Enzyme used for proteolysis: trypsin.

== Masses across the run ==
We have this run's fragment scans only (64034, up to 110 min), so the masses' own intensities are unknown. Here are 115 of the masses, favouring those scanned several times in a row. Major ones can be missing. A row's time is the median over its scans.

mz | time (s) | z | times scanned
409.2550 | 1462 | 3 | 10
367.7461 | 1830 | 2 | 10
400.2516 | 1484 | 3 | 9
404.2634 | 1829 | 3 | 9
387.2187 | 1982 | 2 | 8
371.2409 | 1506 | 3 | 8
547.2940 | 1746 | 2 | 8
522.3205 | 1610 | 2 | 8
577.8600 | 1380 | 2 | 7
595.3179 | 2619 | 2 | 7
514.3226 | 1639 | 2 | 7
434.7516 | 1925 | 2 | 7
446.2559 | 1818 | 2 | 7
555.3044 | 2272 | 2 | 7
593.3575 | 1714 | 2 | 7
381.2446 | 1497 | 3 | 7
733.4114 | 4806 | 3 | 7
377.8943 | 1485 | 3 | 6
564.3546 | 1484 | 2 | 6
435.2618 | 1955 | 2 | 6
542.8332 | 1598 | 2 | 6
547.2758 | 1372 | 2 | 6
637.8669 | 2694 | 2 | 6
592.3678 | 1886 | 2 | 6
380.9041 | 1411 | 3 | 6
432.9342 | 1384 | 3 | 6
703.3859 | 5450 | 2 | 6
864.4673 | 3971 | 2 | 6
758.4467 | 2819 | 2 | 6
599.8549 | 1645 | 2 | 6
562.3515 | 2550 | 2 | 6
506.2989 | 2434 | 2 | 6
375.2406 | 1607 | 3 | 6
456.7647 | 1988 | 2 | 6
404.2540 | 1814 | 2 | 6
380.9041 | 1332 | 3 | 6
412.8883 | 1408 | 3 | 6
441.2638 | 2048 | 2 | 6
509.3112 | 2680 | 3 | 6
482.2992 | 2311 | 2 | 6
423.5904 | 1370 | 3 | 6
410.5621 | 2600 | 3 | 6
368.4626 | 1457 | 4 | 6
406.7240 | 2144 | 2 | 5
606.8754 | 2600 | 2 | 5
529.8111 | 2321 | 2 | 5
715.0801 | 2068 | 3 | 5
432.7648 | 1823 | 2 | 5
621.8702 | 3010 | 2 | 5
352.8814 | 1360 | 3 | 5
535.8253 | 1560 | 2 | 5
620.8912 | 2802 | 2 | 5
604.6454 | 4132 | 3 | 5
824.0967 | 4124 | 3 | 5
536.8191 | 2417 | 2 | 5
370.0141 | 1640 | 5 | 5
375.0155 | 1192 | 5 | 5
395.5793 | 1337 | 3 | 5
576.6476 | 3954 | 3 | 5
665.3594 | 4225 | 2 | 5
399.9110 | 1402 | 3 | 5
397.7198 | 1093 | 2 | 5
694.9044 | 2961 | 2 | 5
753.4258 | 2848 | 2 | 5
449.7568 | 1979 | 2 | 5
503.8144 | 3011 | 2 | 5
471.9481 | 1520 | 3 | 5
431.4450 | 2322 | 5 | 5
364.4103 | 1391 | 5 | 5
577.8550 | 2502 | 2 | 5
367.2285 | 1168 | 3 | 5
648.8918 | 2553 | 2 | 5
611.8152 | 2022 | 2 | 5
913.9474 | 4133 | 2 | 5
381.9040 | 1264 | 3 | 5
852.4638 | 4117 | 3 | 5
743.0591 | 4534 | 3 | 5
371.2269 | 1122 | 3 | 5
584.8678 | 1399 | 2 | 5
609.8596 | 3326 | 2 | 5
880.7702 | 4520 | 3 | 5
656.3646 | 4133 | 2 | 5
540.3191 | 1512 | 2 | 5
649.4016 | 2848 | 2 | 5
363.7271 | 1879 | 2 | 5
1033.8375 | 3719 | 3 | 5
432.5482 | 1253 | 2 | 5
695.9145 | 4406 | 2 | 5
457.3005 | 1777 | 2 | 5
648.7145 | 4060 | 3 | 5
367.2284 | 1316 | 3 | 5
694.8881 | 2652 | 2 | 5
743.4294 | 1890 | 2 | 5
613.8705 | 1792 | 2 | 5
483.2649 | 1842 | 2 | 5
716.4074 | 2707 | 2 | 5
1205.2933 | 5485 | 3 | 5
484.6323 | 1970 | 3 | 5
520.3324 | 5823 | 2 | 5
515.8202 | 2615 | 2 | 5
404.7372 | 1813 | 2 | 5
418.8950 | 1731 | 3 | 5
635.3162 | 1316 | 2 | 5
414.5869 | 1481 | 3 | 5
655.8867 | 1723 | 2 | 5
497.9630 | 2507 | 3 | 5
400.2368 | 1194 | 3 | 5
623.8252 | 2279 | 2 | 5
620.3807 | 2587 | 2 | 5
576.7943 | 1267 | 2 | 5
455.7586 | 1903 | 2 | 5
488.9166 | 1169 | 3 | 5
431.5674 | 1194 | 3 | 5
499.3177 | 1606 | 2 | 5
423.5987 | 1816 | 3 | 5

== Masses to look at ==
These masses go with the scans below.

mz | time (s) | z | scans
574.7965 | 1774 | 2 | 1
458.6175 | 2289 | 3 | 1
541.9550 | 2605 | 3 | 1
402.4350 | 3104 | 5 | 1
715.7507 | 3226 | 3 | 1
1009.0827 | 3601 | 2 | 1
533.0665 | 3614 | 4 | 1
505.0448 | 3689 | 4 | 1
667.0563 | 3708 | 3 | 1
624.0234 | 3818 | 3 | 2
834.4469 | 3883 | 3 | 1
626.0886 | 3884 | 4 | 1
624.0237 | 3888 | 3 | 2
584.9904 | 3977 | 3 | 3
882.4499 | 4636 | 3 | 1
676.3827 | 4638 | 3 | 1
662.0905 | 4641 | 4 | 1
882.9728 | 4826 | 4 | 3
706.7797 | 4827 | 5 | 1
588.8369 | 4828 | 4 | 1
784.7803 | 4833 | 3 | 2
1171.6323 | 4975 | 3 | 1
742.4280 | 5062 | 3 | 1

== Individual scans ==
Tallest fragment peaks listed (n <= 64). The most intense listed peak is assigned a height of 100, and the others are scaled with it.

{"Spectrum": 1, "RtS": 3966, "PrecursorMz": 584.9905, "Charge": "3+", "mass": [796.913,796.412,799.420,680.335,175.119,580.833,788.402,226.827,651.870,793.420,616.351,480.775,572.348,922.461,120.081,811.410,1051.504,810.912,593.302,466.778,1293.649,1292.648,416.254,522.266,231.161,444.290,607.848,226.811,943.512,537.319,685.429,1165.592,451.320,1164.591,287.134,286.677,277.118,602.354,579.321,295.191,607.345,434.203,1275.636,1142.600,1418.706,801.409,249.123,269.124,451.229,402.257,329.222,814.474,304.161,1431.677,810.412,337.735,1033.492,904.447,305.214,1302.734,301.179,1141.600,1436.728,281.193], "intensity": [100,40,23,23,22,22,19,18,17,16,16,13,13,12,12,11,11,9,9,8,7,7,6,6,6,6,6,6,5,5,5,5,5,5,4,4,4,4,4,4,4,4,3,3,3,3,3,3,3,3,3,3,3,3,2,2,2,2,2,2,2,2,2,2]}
Fragment matches: 175.119 (y_1) | 304.161 (y_2) | 451.229 (y_3) | 522.266 (y_4) | 593.302 (y_5) | 680.335 (y_6) | 793.420 (y_7) | 922.461 (y_8) | 1051.504 (y_9) | 1164.591 (y_10) | 1292.648 (y_11) | 231.161 (b_1++) | 295.191 (b_2++) | 416.254 (b_4++) | 480.775 (b_5++) | 537.319 (b_6++) | 580.833 (b_7++) | 616.351 (b_8++) | 1302.734 (b_9) | 651.870 (b_9++) | 287.134 (y_2-NH3) | 434.203 (y_3-NH3) | 904.447 (y_8-H2O) | 1033.492 (y_9-H2O) | 572.348 (b_2-NH3) | 286.677 (b_2-NH3++) | 685.429 (b_3-NH3) | 814.474 (b_4-NH3) | 943.512 (b_5-NH3) | 607.345 (b_8-H2O++) | 249.123 (int FE-CO) | 277.118 (int FE) | 120.081 (F immonium) | 305.214 (intact tag) | 1165.592 (y_10 isotope) | 1293.649 (y_11 isotope)
Best candidate: [TMTpro]-RQIEEISAAFER, very strong, 99%

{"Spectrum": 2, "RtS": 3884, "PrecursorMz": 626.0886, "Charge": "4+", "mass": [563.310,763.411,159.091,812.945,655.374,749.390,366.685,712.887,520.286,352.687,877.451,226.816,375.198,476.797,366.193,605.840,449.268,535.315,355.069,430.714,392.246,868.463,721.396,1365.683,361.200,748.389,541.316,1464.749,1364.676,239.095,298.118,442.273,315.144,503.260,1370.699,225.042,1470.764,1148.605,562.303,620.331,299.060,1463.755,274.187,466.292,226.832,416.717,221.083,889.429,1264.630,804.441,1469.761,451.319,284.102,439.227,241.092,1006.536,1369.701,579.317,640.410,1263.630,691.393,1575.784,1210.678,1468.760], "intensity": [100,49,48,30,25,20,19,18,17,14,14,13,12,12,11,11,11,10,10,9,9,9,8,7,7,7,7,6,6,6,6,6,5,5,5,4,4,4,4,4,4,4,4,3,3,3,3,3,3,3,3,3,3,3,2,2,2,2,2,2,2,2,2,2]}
Fragment matches: 520.286 (y_4) | 476.797 (y_5++) | 541.316 (y_6++) | 1210.678 (y_7) | 605.840 (y_7++) | 655.374 (y_8++) | 712.887 (y_9++) | 763.411 (y_10++) | 812.945 (y_11++) | 392.246 (b_1) | 449.268 (b_2) | 563.310 (b_3) | 749.390 (b_4) | 877.451 (b_5) | 503.260 (y_4-NH3) | 868.463 (y_12-NH3++) | 535.315 (a_3) | 721.396 (a_4) | 315.144 (int WQ) | 691.393 (int EEK[TMTpro]) | 159.091 (W immonium)
Best candidate: [TMTpro]-SGNWQVTDVEEK[TMTpro]PTFR, very strong, 99%

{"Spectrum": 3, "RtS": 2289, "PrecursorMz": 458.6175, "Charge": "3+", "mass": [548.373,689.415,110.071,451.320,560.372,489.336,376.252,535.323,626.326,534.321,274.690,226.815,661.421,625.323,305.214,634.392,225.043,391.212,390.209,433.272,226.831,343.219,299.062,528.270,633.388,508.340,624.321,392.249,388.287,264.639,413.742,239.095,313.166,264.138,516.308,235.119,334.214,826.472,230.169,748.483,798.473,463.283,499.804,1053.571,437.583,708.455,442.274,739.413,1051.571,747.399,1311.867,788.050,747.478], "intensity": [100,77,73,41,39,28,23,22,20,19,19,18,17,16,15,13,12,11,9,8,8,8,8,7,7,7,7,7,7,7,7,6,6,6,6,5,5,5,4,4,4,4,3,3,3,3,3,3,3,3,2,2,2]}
Fragment matches: 451.320 (y_1) | 548.373 (y_2) | 274.690 (y_2++) | 343.219 (y_3++) | 499.804 (y_6++) | 376.252 (b_1) | 489.336 (b_2) | 560.372 (b_3) | 689.415 (b_4) | 826.472 (b_5) | 413.742 (b_5++) | 661.421 (a_4) | 235.119 (int HP) | 110.071 (H immonium) | 305.214 (intact tag)
Best candidate: [TMTpro]-AIAEHPK[TMTpro], very strong, 99%
Likely co-fragmented peptide: [TMTpro]-GATVLPHGTGR [z=3] - 390.209 (y_4) | 433.272 (b_2) | 534.321 (b_3) | 624.321 (y_6) | 633.388 (b_4)

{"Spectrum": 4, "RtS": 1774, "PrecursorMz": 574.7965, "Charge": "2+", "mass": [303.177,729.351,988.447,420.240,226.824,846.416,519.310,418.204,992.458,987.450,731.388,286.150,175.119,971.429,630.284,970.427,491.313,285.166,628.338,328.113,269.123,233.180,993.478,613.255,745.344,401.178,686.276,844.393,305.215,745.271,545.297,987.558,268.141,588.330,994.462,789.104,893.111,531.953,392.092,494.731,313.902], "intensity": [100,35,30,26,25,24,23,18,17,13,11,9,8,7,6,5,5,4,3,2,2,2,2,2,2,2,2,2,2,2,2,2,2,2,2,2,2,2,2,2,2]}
Fragment matches: 175.119 (y_1) | 303.177 (y_2) | 418.204 (y_3) | 630.284 (y_5) | 729.351 (y_6) | 420.240 (b_1) | 519.310 (b_2) | 731.388 (b_4) | 846.416 (b_5) | 285.166 (y_2-H2O) | 286.150 (y_2-NH3) | 401.178 (y_3-NH3) | 613.255 (y_5-NH3) | 491.313 (a_2) | 328.113 (int PDD) | 305.215 (intact tag)
Best candidate: [TMTpro]-DVPDDQR, very strong, 98%

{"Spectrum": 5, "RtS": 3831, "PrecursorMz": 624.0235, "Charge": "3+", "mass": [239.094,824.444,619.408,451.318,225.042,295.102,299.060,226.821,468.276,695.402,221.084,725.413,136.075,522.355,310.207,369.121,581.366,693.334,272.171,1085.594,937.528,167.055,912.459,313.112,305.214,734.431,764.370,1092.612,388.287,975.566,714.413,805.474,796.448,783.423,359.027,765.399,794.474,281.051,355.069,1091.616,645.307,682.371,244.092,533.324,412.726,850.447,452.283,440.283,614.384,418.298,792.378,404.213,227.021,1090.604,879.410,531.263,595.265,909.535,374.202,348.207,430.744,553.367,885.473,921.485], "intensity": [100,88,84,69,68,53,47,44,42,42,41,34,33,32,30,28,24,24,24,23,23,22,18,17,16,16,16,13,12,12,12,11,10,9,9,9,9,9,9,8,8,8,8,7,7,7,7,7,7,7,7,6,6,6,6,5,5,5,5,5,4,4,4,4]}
Fragment matches: 451.318 (y_1) | 522.355 (y_2) | 619.408 (y_3) | 310.207 (y_3++) | 734.431 (y_4) | 805.474 (y_5) | 468.276 (b_1) | 695.402 (b_3) | 824.444 (b_4) | 937.528 (b_5) | 440.283 (a_1) | 553.367 (a_2) | 796.448 (a_4) | 909.535 (a_5) | 136.075 (Y immonium) | 305.214 (intact tag)
Best candidate: [TMTpro]-YINELQAN[Deamidated]PAK[TMTpro], very strong, 99%

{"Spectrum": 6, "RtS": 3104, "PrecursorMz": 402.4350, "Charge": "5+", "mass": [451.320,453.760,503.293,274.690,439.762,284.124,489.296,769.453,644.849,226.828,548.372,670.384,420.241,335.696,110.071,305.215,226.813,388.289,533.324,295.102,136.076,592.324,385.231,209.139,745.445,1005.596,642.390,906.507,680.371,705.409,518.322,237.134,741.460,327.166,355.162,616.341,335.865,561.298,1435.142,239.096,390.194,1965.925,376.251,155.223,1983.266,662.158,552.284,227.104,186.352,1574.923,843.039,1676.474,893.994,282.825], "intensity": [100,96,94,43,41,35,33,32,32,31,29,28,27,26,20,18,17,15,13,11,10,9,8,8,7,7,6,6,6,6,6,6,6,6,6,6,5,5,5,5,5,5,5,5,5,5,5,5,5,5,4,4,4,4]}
Fragment matches: 451.320 (y_1) | 548.372 (y_2) | 274.690 (y_2++) | 420.241 (b_1) | 533.324 (b_2) | 670.384 (b_3) | 335.696 (b_3++) | 769.453 (b_4) | 385.231 (b_4++) | 906.507 (b_5) | 453.760 (b_5++) | 503.293 (b_6++) | 335.865 (b_6+++) | 616.341 (b_8++) | 644.849 (b_9++) | 680.371 (b_10++) | 642.390 (a_3) | 741.460 (a_4) | 209.139 (int HV-CO) | 227.104 (int PE) | 237.134 (int HV) | 284.124 (int PEG) | 327.166 (int GATP) | 355.162 (int PEGA) | 110.071 (H immonium) | 305.215 (intact tag)
Best candidate: [TMTpro]-DIHVHVPEGATPK[TMTpro], very strong, 98%

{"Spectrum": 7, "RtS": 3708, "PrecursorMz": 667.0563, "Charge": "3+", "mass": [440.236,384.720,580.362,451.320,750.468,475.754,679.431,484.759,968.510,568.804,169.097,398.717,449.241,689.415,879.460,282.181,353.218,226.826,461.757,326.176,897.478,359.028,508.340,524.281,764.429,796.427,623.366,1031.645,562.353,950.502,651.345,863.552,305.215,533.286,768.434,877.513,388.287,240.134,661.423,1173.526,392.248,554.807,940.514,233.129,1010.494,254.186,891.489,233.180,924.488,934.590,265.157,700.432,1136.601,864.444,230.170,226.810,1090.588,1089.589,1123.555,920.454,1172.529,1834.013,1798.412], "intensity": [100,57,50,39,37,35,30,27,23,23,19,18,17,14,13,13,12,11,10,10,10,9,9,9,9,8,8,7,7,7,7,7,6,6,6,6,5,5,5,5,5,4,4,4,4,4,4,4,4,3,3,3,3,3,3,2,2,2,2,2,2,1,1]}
Fragment matches: 451.320 (y_1) | 580.362 (y_2) | 679.431 (y_3) | 750.468 (y_4) | 863.552 (y_5) | 934.590 (y_6) | 1031.645 (y_7) | 392.248 (b_1) | 265.157 (b_2++) | 796.427 (b_5) | 398.717 (b_5++) | 897.478 (b_6) | 449.241 (b_6++) | 968.510 (b_7) | 484.759 (b_7++) | 533.286 (b_8++) | 1136.601 (b_9) | 568.804 (b_9++) | 562.353 (y_2-H2O) | 661.423 (y_3-H2O) | 879.460 (b_6-H2O) | 440.236 (b_6-H2O++) | 950.502 (b_7-H2O) | 475.754 (b_7-H2O++) | 524.281 (b_8-H2O++) | 768.434 (a_5) | 940.514 (a_7) | 169.097 (int AP) | 240.134 (int APA) | 282.181 (int PAI) | 353.218 (int APAI) | 305.215 (intact tag)
Best candidate: [TMTpro]-SHD[Dehydrated]GLTAPAIAVEK[TMTpro], strong, 85%

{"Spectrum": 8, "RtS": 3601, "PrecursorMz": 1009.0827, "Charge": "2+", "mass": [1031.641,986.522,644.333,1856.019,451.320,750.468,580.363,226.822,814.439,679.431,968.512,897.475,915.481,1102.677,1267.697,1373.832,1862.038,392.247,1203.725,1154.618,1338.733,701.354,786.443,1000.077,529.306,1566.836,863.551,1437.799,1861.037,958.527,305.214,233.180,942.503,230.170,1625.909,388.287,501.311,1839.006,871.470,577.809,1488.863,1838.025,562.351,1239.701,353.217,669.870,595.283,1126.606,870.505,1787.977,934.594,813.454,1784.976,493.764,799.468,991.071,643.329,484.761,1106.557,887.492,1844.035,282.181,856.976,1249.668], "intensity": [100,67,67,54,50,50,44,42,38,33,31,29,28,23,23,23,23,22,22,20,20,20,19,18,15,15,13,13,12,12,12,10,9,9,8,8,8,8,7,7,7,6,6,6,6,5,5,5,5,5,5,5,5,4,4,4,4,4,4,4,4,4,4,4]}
Compared with scan 7, this peptide measures about 18.00 Da heavier. The peaks in common include that scan's b_1, y_1, y_2, y_3, y_4, y_5, y_6 and y_7. Shifted by that mass, divided by the ion's charge: that scan's b_5 to 814.439, b_6 to 915.481, b_7 to 986.522, b_7++ to 493.764, b_9 to 1154.618.
Fragment matches: 451.320 (y_1) | 580.363 (y_2) | 679.431 (y_3) | 750.468 (y_4) | 863.551 (y_5) | 934.594 (y_6) | 1031.641 (y_7) | 1102.677 (y_8) | 1203.725 (y_9) | 1373.832 (y_11) | 1488.863 (y_12) | 1625.909 (y_13) | 392.247 (b_1) | 529.306 (b_2) | 644.333 (b_3) | 701.354 (b_4) | 814.439 (b_5) | 915.481 (b_6) | 986.522 (b_7) | 493.764 (b_7++) | 1154.618 (b_9) | 577.809 (b_9++) | 1267.697 (b_10) | 1338.733 (b_11) | 669.870 (b_11++) | 1437.799 (b_12) | 1566.836 (b_13) | 562.351 (y_2-H2O) | 897.475 (b_6-H2O) | 968.512 (b_7-H2O) | 484.761 (b_7-H2O++) | 501.311 (a_2) | 786.443 (a_5) | 887.492 (a_6) | 958.527 (a_7) | 1239.701 (a_10) | 1000.077 (precursor-H2O++) | 282.181 (int PAI) | 353.217 (int APAI) | 305.214 (intact tag)
Best candidate: [TMTpro]-SHDGLTAPAIAVEK[TMTpro], very strong, 99%

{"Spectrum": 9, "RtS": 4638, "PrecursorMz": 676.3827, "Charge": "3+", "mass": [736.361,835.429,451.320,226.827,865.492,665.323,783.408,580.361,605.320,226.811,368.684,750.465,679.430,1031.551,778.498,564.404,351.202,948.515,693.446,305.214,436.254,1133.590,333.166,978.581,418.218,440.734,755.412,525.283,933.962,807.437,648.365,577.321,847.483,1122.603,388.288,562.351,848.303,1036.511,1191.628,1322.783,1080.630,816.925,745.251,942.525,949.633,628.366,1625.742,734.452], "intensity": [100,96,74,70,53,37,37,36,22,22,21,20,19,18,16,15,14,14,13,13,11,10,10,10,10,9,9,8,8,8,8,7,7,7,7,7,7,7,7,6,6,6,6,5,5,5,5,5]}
Fragment matches: 451.320 (y_1) | 580.361 (y_2) | 693.446 (y_3) | 750.465 (y_4) | 865.492 (y_5) | 978.581 (y_6) | 436.254 (b_1) | 665.323 (b_3) | 736.361 (b_4) | 835.429 (b_5) | 948.515 (b_6) | 562.351 (y_2-H2O) | 847.483 (y_5-H2O) | 1031.551 (b_7-H2O) | 807.437 (a_5) | 305.214 (intact tag)
Best candidate: [TMTpro]-MNDAVITLN[Deamidated]GLEK[TMTpro], strong, 90%

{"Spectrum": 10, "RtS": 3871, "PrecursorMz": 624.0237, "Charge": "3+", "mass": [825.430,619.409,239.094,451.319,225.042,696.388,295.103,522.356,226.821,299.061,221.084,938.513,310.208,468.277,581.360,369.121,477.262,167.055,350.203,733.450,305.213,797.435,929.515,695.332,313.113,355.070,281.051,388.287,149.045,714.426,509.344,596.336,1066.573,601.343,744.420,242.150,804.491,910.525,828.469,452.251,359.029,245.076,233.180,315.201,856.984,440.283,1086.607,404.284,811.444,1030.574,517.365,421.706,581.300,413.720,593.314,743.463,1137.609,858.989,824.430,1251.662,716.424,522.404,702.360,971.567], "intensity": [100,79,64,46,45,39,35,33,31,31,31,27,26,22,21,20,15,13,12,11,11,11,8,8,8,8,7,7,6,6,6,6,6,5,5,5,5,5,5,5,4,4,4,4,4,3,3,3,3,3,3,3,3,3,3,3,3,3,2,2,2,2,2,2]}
The same precursor as scan 5. A modification may sit on another residue here, which would move the fragments between the two sites. The peaks in common include that scan's b_1, y_1, y_2, y_3 and y_3++.
Fragment matches: 451.319 (y_1) | 522.356 (y_2) | 619.409 (y_3) | 310.208 (y_3++) | 733.450 (y_4) | 804.491 (y_5) | 468.277 (b_1) | 581.360 (b_2) | 696.388 (b_3) | 825.430 (b_4) | 938.513 (b_5) | 1066.573 (b_6) | 1137.609 (b_7) | 1251.662 (b_8) | 716.424 (y_4-NH3) | 440.283 (a_1) | 797.435 (a_4) | 910.525 (a_5) | 242.150 (int LQ) | 245.076 (int N[Deamidated]E) | 305.213 (intact tag)
Best candidate: [TMTpro]-YIN[Deamidated]ELQANPAK[TMTpro], very strong, 99%

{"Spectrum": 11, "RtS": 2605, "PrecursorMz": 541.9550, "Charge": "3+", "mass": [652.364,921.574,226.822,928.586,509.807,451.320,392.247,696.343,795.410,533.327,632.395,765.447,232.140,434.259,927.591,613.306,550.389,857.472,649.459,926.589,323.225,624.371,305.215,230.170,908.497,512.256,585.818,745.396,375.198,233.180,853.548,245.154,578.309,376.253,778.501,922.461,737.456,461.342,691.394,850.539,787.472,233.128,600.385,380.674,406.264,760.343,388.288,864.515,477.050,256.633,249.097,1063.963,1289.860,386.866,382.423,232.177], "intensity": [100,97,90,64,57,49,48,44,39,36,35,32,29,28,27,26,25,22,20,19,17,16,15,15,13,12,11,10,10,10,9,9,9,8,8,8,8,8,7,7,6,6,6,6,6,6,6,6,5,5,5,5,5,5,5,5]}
Fragment matches: 375.198 (y_3) | 512.256 (y_4) | 256.633 (y_4++) | 613.306 (y_5) | 760.343 (y_6) | 380.674 (y_6++) | 392.247 (b_1) | 652.364 (b_3) | 765.447 (b_4) | 864.515 (b_5) | 696.343 (y_6-CH4SO) | 795.410 (y_7-CH4SO) | 908.497 (y_8-CH4SO) | 624.371 (a_3) | 737.456 (a_4) | 305.215 (intact tag)
Best candidate: [TMTpro]-SPYIVM[Oxidation]THAER, very strong, 99%

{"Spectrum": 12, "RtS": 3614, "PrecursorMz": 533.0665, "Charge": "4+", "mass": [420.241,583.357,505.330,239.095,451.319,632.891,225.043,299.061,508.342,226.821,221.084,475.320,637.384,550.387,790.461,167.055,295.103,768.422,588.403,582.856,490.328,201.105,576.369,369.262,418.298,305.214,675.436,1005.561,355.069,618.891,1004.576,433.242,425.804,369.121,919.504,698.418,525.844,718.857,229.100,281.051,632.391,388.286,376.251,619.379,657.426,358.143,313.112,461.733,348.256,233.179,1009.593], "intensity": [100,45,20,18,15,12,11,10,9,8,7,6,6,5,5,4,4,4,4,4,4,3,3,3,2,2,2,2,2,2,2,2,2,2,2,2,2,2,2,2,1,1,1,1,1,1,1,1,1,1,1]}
Fragment matches: 451.319 (y_1) | 508.342 (y_2) | 637.384 (y_3) | 768.422 (y_4) | 433.242 (y_5++) | 369.262 (b_1++) | 425.804 (b_2++) | 490.328 (b_3++) | 525.844 (b_4++) | 583.357 (b_5++) | 632.891 (b_6++) | 619.379 (y_3-H2O) | 358.143 (int PME) | 305.214 (intact tag)
Best candidate: [TMTpro]-K[TMTpro]IEADVPMEGK[TMTpro], very strong, 99%

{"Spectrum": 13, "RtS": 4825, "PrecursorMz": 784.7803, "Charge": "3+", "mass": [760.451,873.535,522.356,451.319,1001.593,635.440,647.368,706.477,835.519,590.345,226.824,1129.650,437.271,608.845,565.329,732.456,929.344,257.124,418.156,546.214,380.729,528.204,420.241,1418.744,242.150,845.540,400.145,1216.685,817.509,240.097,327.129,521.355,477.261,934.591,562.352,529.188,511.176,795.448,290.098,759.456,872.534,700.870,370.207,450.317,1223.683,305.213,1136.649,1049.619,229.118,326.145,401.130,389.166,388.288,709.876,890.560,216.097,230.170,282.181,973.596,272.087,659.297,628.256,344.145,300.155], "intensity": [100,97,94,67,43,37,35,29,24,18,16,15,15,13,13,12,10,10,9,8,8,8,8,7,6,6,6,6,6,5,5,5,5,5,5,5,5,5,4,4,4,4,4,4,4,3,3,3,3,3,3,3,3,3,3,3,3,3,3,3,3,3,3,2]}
Fragment matches: 451.319 (y_1) | 522.356 (y_2) | 635.440 (y_3) | 706.477 (y_4) | 835.519 (y_5) | 934.591 (y_6) | 1049.619 (y_7) | 1136.649 (y_8) | 1223.683 (y_9) | 420.241 (b_1) | 477.261 (b_2) | 590.345 (b_3) | 647.368 (b_4) | 760.451 (b_5) | 873.535 (b_6) | 1001.593 (b_7) | 1129.650 (b_8) | 1216.685 (b_9) | 1418.744 (b_11) | 817.509 (y_5-H2O) | 562.352 (a_3) | 732.456 (a_5) | 845.540 (a_6) | 973.596 (a_7) | 216.097 (int QS) | 229.118 (int VE) | 242.150 (int IQ) | 257.124 (int QQ) | 272.087 (int SSD-H2O) | 290.098 (int SSD) | 300.155 (int VEA) | 344.145 (int DVE) | 370.207 (int IQQ) | 389.166 (int SSDV) | 418.156 (int QSSD) | 305.213 (intact tag)
Best candidate: [TMTpro]-DGLGLIQQSSDVEALAK[TMTpro], very strong, 99%

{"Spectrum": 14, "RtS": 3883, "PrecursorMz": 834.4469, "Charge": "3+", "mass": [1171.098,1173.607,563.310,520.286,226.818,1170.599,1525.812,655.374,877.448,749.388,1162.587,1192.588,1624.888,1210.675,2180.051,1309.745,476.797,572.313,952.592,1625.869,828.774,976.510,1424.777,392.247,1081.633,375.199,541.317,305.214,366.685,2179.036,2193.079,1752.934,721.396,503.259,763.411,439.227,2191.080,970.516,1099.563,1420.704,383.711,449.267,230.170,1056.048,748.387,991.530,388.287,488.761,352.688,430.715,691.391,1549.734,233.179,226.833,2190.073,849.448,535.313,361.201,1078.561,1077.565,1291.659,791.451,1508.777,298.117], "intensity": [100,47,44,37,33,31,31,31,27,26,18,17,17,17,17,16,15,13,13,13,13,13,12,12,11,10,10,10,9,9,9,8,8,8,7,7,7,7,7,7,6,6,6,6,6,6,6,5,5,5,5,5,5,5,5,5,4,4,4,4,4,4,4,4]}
The same neutral mass as scan 2, at another charge and at about the same time. The peaks in common include scan 2's b_4, b_5, y_4, y_5++, y_6++, y_7, y_8++ and y_10++.
Fragment matches: 520.286 (y_4) | 952.592 (y_5) | 476.797 (y_5++) | 1081.633 (y_6) | 541.317 (y_6++) | 1210.675 (y_7) | 1309.745 (y_8) | 655.374 (y_8++) | 1424.777 (y_9) | 1525.812 (y_10) | 763.411 (y_10++) | 1624.888 (y_11) | 1752.934 (y_12) | 392.247 (b_1) | 449.267 (b_2) | 563.310 (b_3) | 749.388 (b_4) | 877.448 (b_5) | 976.510 (b_6) | 1077.565 (b_7) | 1192.588 (b_8) | 1291.659 (b_9) | 1420.704 (b_10) | 1549.734 (b_11) | 991.530 (b_12++) | 503.259 (y_4-NH3) | 1508.777 (y_10-NH3) | 535.313 (a_3) | 721.396 (a_4) | 849.448 (a_5) | 828.774 (precursor-NH3+++) | 691.391 (int EEK[TMTpro]) | 305.214 (intact tag) | 1078.561 (b_7 isotope)
Best candidate: [TMTpro]-SGNWQVTDVEEK[TMTpro]PTFR, very strong, 99%

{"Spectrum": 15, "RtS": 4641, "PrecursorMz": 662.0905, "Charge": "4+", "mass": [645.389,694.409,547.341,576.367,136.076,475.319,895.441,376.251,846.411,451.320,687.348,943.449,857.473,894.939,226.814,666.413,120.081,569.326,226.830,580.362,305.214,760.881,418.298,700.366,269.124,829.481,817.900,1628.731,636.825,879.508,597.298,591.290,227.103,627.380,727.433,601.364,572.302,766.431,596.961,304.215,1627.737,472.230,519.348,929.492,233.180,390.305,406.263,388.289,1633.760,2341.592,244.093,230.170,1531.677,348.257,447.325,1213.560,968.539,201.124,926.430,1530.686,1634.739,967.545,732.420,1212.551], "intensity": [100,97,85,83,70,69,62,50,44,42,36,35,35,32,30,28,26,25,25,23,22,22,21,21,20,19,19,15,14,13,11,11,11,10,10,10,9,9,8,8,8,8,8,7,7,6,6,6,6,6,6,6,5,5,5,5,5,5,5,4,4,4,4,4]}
Fragment matches: 451.320 (y_1) | 304.215 (y_2++) | 572.302 (y_6++) | 636.825 (y_7++) | 687.348 (y_8++) | 760.881 (y_9++) | 817.900 (y_10++) | 846.411 (y_11++) | 894.939 (y_12++) | 596.961 (y_12+++) | 418.298 (b_1) | 547.341 (b_2) | 694.409 (b_3) | 857.473 (b_4) | 390.305 (a_1) | 519.348 (a_2) | 666.413 (a_3) | 829.481 (a_4) | 269.124 (int PGN) | 120.081 (F immonium) | 136.076 (Y immonium) | 305.214 (intact tag) | 597.298 (y_12+++ isotope) | 895.441 (y_12++ isotope)
Best candidate: [TMTpro]-IEFYPGNFTEYEEDRK[TMTpro], very strong, 99%
Likely co-fragmented peptide: [TMTpro]-TYMQDLSDFEK[TMTpro] [z=3] - 569.326 (b_2) | 580.362 (y_2) | 700.366 (b_3) | 727.433 (y_3) | 929.492 (y_5) | 943.449 (b_5)

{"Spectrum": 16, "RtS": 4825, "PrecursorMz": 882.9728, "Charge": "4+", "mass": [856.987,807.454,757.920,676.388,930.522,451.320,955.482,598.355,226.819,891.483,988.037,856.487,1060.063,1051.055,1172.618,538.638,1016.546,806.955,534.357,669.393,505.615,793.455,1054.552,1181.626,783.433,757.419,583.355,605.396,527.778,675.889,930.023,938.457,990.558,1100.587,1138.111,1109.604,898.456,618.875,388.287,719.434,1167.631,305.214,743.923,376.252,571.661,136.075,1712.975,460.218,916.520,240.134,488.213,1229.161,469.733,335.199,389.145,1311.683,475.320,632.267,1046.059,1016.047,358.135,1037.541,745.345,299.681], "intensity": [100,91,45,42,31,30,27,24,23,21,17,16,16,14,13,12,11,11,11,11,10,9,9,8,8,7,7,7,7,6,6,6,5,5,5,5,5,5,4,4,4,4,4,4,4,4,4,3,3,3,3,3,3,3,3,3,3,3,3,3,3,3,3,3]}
Fragment matches: 451.320 (y_1) | 598.355 (y_2) | 299.681 (y_2++) | 669.393 (y_3) | 335.199 (y_3++) | 783.433 (y_4) | 898.456 (y_5) | 955.482 (y_6) | 1054.552 (y_7) | 527.778 (y_7++) | 1167.631 (y_8) | 1311.683 (y_10) | 376.252 (b_1) | 475.320 (b_2) | 583.355 (b_5++) | 618.875 (b_6++) | 676.388 (b_7++) | 757.920 (b_8++) | 807.454 (b_9++) | 1712.975 (b_10) | 856.987 (b_10++) | 930.522 (b_11++) | 988.037 (b_12++) | 1016.546 (b_13++) | 1060.063 (b_14++) | 1109.604 (b_15++) | 1138.111 (b_16++) | 1181.626 (b_17++) | 534.357 (y_2-CH4SO) | 605.396 (y_3-CH4SO) | 719.434 (y_4-CH4SO) | 891.483 (y_6-CH4SO) | 938.457 (y_6-NH3) | 469.733 (y_6-NH3++) | 990.558 (y_7-CH4SO) | 1051.055 (b_14-H2O++) | 1100.587 (b_15-H2O++) | 1172.618 (b_17-H2O++) | 1229.161 (b_18-H2O++) | 358.135 (int GDNA) | 136.075 (Y immonium) | 305.214 (intact tag)
Best candidate: [TMTpro]-AVEEK[TMTpro]ADYVVFN[Deamidated]GSVGSLVGDNAM[Oxidation]K[TMTpro], very strong, 98%

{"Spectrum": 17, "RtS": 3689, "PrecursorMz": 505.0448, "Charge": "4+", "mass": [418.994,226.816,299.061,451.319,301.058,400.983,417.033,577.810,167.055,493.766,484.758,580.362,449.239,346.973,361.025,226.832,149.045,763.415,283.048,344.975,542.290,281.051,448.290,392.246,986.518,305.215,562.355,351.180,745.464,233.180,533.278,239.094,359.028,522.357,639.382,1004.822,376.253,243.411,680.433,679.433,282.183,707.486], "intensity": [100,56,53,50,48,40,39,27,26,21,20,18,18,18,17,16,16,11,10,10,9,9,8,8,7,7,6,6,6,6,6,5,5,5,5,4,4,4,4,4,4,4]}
Same neutral mass as scan 8, at another charge. Shared peaks include that scan's b_1, b_7, b_7++, b_9++, y_1, y_2 and y_3.
Fragment matches: 451.319 (y_1) | 580.362 (y_2) | 679.433 (y_3) | 392.246 (b_1) | 351.180 (b_4++) | 986.518 (b_7) | 493.766 (b_7++) | 542.290 (b_8++) | 577.810 (b_9++) | 562.355 (y_2-H2O) | 449.239 (b_6-H2O++) | 484.758 (b_7-H2O++) | 282.183 (int PAI) | 305.215 (intact tag)
Best candidate: [TMTpro]-SHDGLTAPAIAVEK[TMTpro], very strong, 99%

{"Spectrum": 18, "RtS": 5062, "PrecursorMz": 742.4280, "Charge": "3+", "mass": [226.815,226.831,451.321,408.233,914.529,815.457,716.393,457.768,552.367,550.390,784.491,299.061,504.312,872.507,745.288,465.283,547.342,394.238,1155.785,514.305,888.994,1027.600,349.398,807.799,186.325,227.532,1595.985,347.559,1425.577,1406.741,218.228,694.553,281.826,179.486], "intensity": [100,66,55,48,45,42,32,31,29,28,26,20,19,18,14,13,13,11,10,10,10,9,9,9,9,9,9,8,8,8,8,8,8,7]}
Fragment matches: 451.321 (y_1) | 550.390 (y_2) | 784.491 (y_4) | 504.312 (b_2) | 716.393 (b_4) | 815.457 (b_5) | 914.529 (b_6)
Best candidate: [TMTpro]-QAPDVVLLDGESFVK[TMTpro], very strong, 99%

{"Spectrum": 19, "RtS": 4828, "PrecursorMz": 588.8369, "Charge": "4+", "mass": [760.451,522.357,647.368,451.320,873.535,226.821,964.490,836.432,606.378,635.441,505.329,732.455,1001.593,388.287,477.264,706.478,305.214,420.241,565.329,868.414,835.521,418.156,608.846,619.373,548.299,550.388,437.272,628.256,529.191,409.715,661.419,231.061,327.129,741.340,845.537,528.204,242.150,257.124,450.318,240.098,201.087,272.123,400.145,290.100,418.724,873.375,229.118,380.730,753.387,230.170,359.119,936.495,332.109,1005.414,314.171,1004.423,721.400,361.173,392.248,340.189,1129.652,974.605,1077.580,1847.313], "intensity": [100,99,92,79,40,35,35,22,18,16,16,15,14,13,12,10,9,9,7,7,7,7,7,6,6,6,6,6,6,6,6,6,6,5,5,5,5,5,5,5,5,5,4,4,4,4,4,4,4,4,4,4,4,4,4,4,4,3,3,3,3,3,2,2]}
The same neutral mass as scan 13, in a different charge state and at about the same time. Shared peaks include that scan's b_6, b_7, b_8, y_1, y_2, y_3, y_4 and y_5.
Fragment matches: 451.320 (y_1) | 522.357 (y_2) | 635.441 (y_3) | 706.478 (y_4) | 835.521 (y_5) | 420.241 (b_1) | 477.264 (b_2) | 647.368 (b_4) | 760.451 (b_5) | 873.535 (b_6) | 1001.593 (b_7) | 1129.652 (b_8) | 505.329 (y_2-NH3) | 392.248 (a_1) | 619.373 (a_4) | 732.455 (a_5) | 845.537 (a_6) | 201.087 (int EA) | 229.118 (int VE) | 242.150 (int IQ) | 257.124 (int QQ) | 290.100 (int SSD) | 314.171 (int EAL) | 418.156 (int QSSD) | 305.214 (intact tag)
Best candidate: [TMTpro]-DGLGLIQQSSDVEALAK[TMTpro], very strong, 99%

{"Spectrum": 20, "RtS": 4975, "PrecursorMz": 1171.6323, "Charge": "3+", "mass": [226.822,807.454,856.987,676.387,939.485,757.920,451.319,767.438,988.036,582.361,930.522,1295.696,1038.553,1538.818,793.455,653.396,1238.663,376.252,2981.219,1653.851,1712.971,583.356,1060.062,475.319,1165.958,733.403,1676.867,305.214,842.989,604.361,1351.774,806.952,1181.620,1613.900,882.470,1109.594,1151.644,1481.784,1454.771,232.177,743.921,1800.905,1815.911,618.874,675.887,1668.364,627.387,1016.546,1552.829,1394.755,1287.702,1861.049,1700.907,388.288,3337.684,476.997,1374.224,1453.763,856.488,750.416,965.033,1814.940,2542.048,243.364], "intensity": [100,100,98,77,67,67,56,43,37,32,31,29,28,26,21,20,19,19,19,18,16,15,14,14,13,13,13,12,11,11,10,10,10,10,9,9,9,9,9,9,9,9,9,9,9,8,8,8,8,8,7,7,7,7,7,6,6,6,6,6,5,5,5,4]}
Compared with scan 16, this peptide measures about 15.99 Da lighter. Shared peaks include scan 16's b_10++, b_11++, b_12++, b_13++, b_14++, b_15++, b_17++ and y_1. Shifted by that mass: that scan's y_2 to 582.361, y_3 to 653.396, y_4 to 767.438, y_5 to 882.470, y_6 to 939.485.
Fragment matches: 451.319 (y_1) | 582.361 (y_2) | 653.396 (y_3) | 767.438 (y_4) | 882.470 (y_5) | 939.485 (y_6) | 1038.553 (y_7) | 1151.644 (y_8) | 1238.663 (y_9) | 1295.696 (y_10) | 1394.755 (y_11) | 1481.784 (y_12) | 1538.818 (y_13) | 1653.851 (y_14) | 1800.905 (y_15) | 376.252 (b_1) | 475.319 (b_2) | 604.361 (b_3) | 733.403 (b_4) | 583.356 (b_5++) | 618.874 (b_6++) | 1351.774 (b_7) | 676.387 (b_7++) | 757.920 (b_8++) | 1613.900 (b_9) | 807.454 (b_9++) | 1712.971 (b_10) | 856.987 (b_10++) | 930.522 (b_11++) | 988.036 (b_12++) | 1016.546 (b_13++) | 1060.062 (b_14++) | 1109.594 (b_15++) | 1181.620 (b_17++) | 1287.702 (b_19++) | 750.416 (y_4-NH3) | 1165.958 (precursor-NH3+++) | 305.214 (intact tag)
Best candidate: [TMTpro]-AVEEK[TMTpro]ADYVVFN[Deamidated]GSVGSLVGDNAMK[TMTpro], very strong, 99%

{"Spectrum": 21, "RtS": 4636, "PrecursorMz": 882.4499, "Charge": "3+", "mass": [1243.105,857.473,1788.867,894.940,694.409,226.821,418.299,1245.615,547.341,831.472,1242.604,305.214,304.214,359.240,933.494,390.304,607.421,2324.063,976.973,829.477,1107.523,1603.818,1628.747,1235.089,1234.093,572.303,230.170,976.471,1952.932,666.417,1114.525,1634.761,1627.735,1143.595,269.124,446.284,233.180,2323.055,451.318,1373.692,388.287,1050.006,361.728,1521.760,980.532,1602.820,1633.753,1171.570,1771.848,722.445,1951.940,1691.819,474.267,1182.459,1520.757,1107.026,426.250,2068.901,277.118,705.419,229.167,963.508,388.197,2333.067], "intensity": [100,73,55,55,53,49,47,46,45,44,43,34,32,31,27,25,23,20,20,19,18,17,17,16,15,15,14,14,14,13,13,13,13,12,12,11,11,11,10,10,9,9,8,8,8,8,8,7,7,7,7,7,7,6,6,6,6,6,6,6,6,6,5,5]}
The same neutral mass as scan 15, in a different charge state and at about the same time. Recurring here: that scan's b_1, b_2, b_3, b_4, y_1, y_2++, y_6++ and y_12++.
Fragment matches: 451.318 (y_1) | 607.421 (y_2) | 304.214 (y_2++) | 722.445 (y_3) | 361.728 (y_3++) | 426.250 (y_4++) | 980.532 (y_5) | 1143.595 (y_6) | 572.303 (y_6++) | 1520.757 (y_9) | 1691.819 (y_11) | 1788.867 (y_12) | 894.940 (y_12++) | 1951.940 (y_13) | 976.471 (y_13++) | 1050.006 (y_14++) | 1114.525 (y_15++) | 418.299 (b_1) | 547.341 (b_2) | 694.409 (b_3) | 857.473 (b_4) | 705.419 (y_3-NH3) | 963.508 (y_5-NH3) | 1771.848 (y_12-NH3) | 390.304 (a_1) | 666.417 (a_3) | 829.477 (a_4) | 269.124 (int PGN) | 277.118 (int EF) | 305.214 (intact tag) | 976.973 (y_13++ isotope) | 1521.760 (y_9 isotope) | 1952.932 (y_13 isotope)
Best candidate: [TMTpro]-IEFYPGNFTEYEEDRK[TMTpro], very strong, 99%

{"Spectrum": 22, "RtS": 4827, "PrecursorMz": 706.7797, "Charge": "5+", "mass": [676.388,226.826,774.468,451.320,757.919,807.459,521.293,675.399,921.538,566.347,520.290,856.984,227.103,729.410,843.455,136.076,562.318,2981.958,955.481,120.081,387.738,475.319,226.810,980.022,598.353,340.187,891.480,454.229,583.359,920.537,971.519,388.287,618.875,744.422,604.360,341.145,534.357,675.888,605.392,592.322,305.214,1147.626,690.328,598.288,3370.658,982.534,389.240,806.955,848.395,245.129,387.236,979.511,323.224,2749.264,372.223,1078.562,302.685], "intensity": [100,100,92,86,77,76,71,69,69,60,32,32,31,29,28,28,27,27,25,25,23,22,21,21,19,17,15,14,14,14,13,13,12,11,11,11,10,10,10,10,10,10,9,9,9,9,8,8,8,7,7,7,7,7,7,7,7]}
Fragment matches: 451.320 (y_1) | 598.353 (y_2) | 955.481 (y_6) | 475.319 (b_2) | 604.360 (b_3) | 583.359 (b_5++) | 618.875 (b_6++) | 676.388 (b_7++) | 757.919 (b_8++) | 807.459 (b_9++) | 856.984 (b_10++) | 534.357 (y_2-CH4SO) | 605.392 (y_3-CH4SO) | 891.480 (y_6-CH4SO) | 979.511 (b_12-NH3++) | 120.081 (F immonium) | 136.076 (Y immonium) | 305.214 (intact tag) | 980.022 (b_12-NH3++ isotope)
Best candidate: [TMTpro]-AVEEK[TMTpro]ADYVVFN[Deamidated]GSVGSLVGDNAM[Oxidation]K[TMTpro] via the M+1 peak, strong, 90%

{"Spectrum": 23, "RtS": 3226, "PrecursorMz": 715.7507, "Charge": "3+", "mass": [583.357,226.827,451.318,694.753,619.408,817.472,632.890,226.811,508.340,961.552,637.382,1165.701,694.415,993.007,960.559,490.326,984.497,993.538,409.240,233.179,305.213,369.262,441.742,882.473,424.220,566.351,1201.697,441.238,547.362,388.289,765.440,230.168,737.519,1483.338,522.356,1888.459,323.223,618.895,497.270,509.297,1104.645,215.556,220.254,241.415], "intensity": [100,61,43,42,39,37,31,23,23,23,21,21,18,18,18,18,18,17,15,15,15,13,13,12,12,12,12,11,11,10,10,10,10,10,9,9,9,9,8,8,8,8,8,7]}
Compared with scan 12, this peptide measures about 15.99 Da heavier. Shared peaks include scan 12's b_1++, b_3++, b_5++, b_6++, y_1, y_2 and y_3. Moved by the same mass, divided by the ion's charge: that scan's y_5++ to 441.238.
Fragment matches: 451.318 (y_1) | 508.340 (y_2) | 637.382 (y_3) | 441.238 (y_5++) | 737.519 (b_1) | 369.262 (b_1++) | 490.326 (b_3++) | 1165.701 (b_5) | 583.357 (b_5++) | 632.890 (b_6++) | 817.472 (y_5-CH4SO) | 409.240 (y_5-CH4SO++) | 694.415 (precursor-CH4SO+++) | 305.213 (intact tag) | 694.753 (precursor-CH4SO+++ isotope)
Best candidate: [TMTpro]-K[TMTpro]IEADVPM[Oxidation]EGK[TMTpro], very strong, 99%

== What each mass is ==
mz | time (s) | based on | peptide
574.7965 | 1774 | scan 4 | [TMTpro]-DVPDDQR
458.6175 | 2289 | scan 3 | [TMTpro]-AIAEHPK[TMTpro]
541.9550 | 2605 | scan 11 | [TMTpro]-SPYIVM[Oxidation]THAER
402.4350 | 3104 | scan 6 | [TMTpro]-DIHVHVPEGATPK[TMTpro]
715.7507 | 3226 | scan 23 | [TMTpro]-K[TMTpro]IEADVPM[Oxidation]EGK[TMTpro]
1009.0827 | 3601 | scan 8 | [TMTpro]-SHDGLTAPAIAVEK[TMTpro]
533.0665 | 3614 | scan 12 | [TMTpro]-K[TMTpro]IEADVPMEGK[TMTpro]
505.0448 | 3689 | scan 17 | [TMTpro]-SHDGLTAPAIAVEK[TMTpro]
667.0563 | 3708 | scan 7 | [TMTpro]-SHD[Dehydrated]GLTAPAIAVEK[TMTpro]
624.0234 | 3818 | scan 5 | [TMTpro]-YINELQAN[Deamidated]PAK[TMTpro]
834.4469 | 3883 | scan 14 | [TMTpro]-SGNWQVTDVEEK[TMTpro]PTFR
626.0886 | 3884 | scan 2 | [TMTpro]-SGNWQVTDVEEK[TMTpro]PTFR
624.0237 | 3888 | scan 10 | [TMTpro]-YIN[Deamidated]ELQANPAK[TMTpro]
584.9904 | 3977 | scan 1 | [TMTpro]-RQIEEISAAFER
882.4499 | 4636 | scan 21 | [TMTpro]-IEFYPGNFTEYEEDRK[TMTpro]
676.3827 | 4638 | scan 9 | [TMTpro]-MNDAVITLN[Deamidated]GLEK[TMTpro]
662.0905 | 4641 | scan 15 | [TMTpro]-IEFYPGNFTEYEEDRK[TMTpro]
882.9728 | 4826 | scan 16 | [TMTpro]-AVEEK[TMTpro]ADYVVFN[Deamidated]GSVGSLVGDNAM[Oxidation]K[TMTpro]
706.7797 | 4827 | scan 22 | [TMTpro]-AVEEK[TMTpro]ADYVVFN[Deamidated]GSVGSLVGDNAM[Oxidation]K[TMTpro] via the M+1 peak
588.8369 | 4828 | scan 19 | [TMTpro]-DGLGLIQQSSDVEALAK[TMTpro]
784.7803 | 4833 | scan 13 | [TMTpro]-DGLGLIQQSSDVEALAK[TMTpro]
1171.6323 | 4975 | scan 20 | [TMTpro]-AVEEK[TMTpro]ADYVVFN[Deamidated]GSVGSLVGDNAMK[TMTpro]
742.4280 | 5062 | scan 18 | [TMTpro]-QAPDVVLLDGESFVK[TMTpro]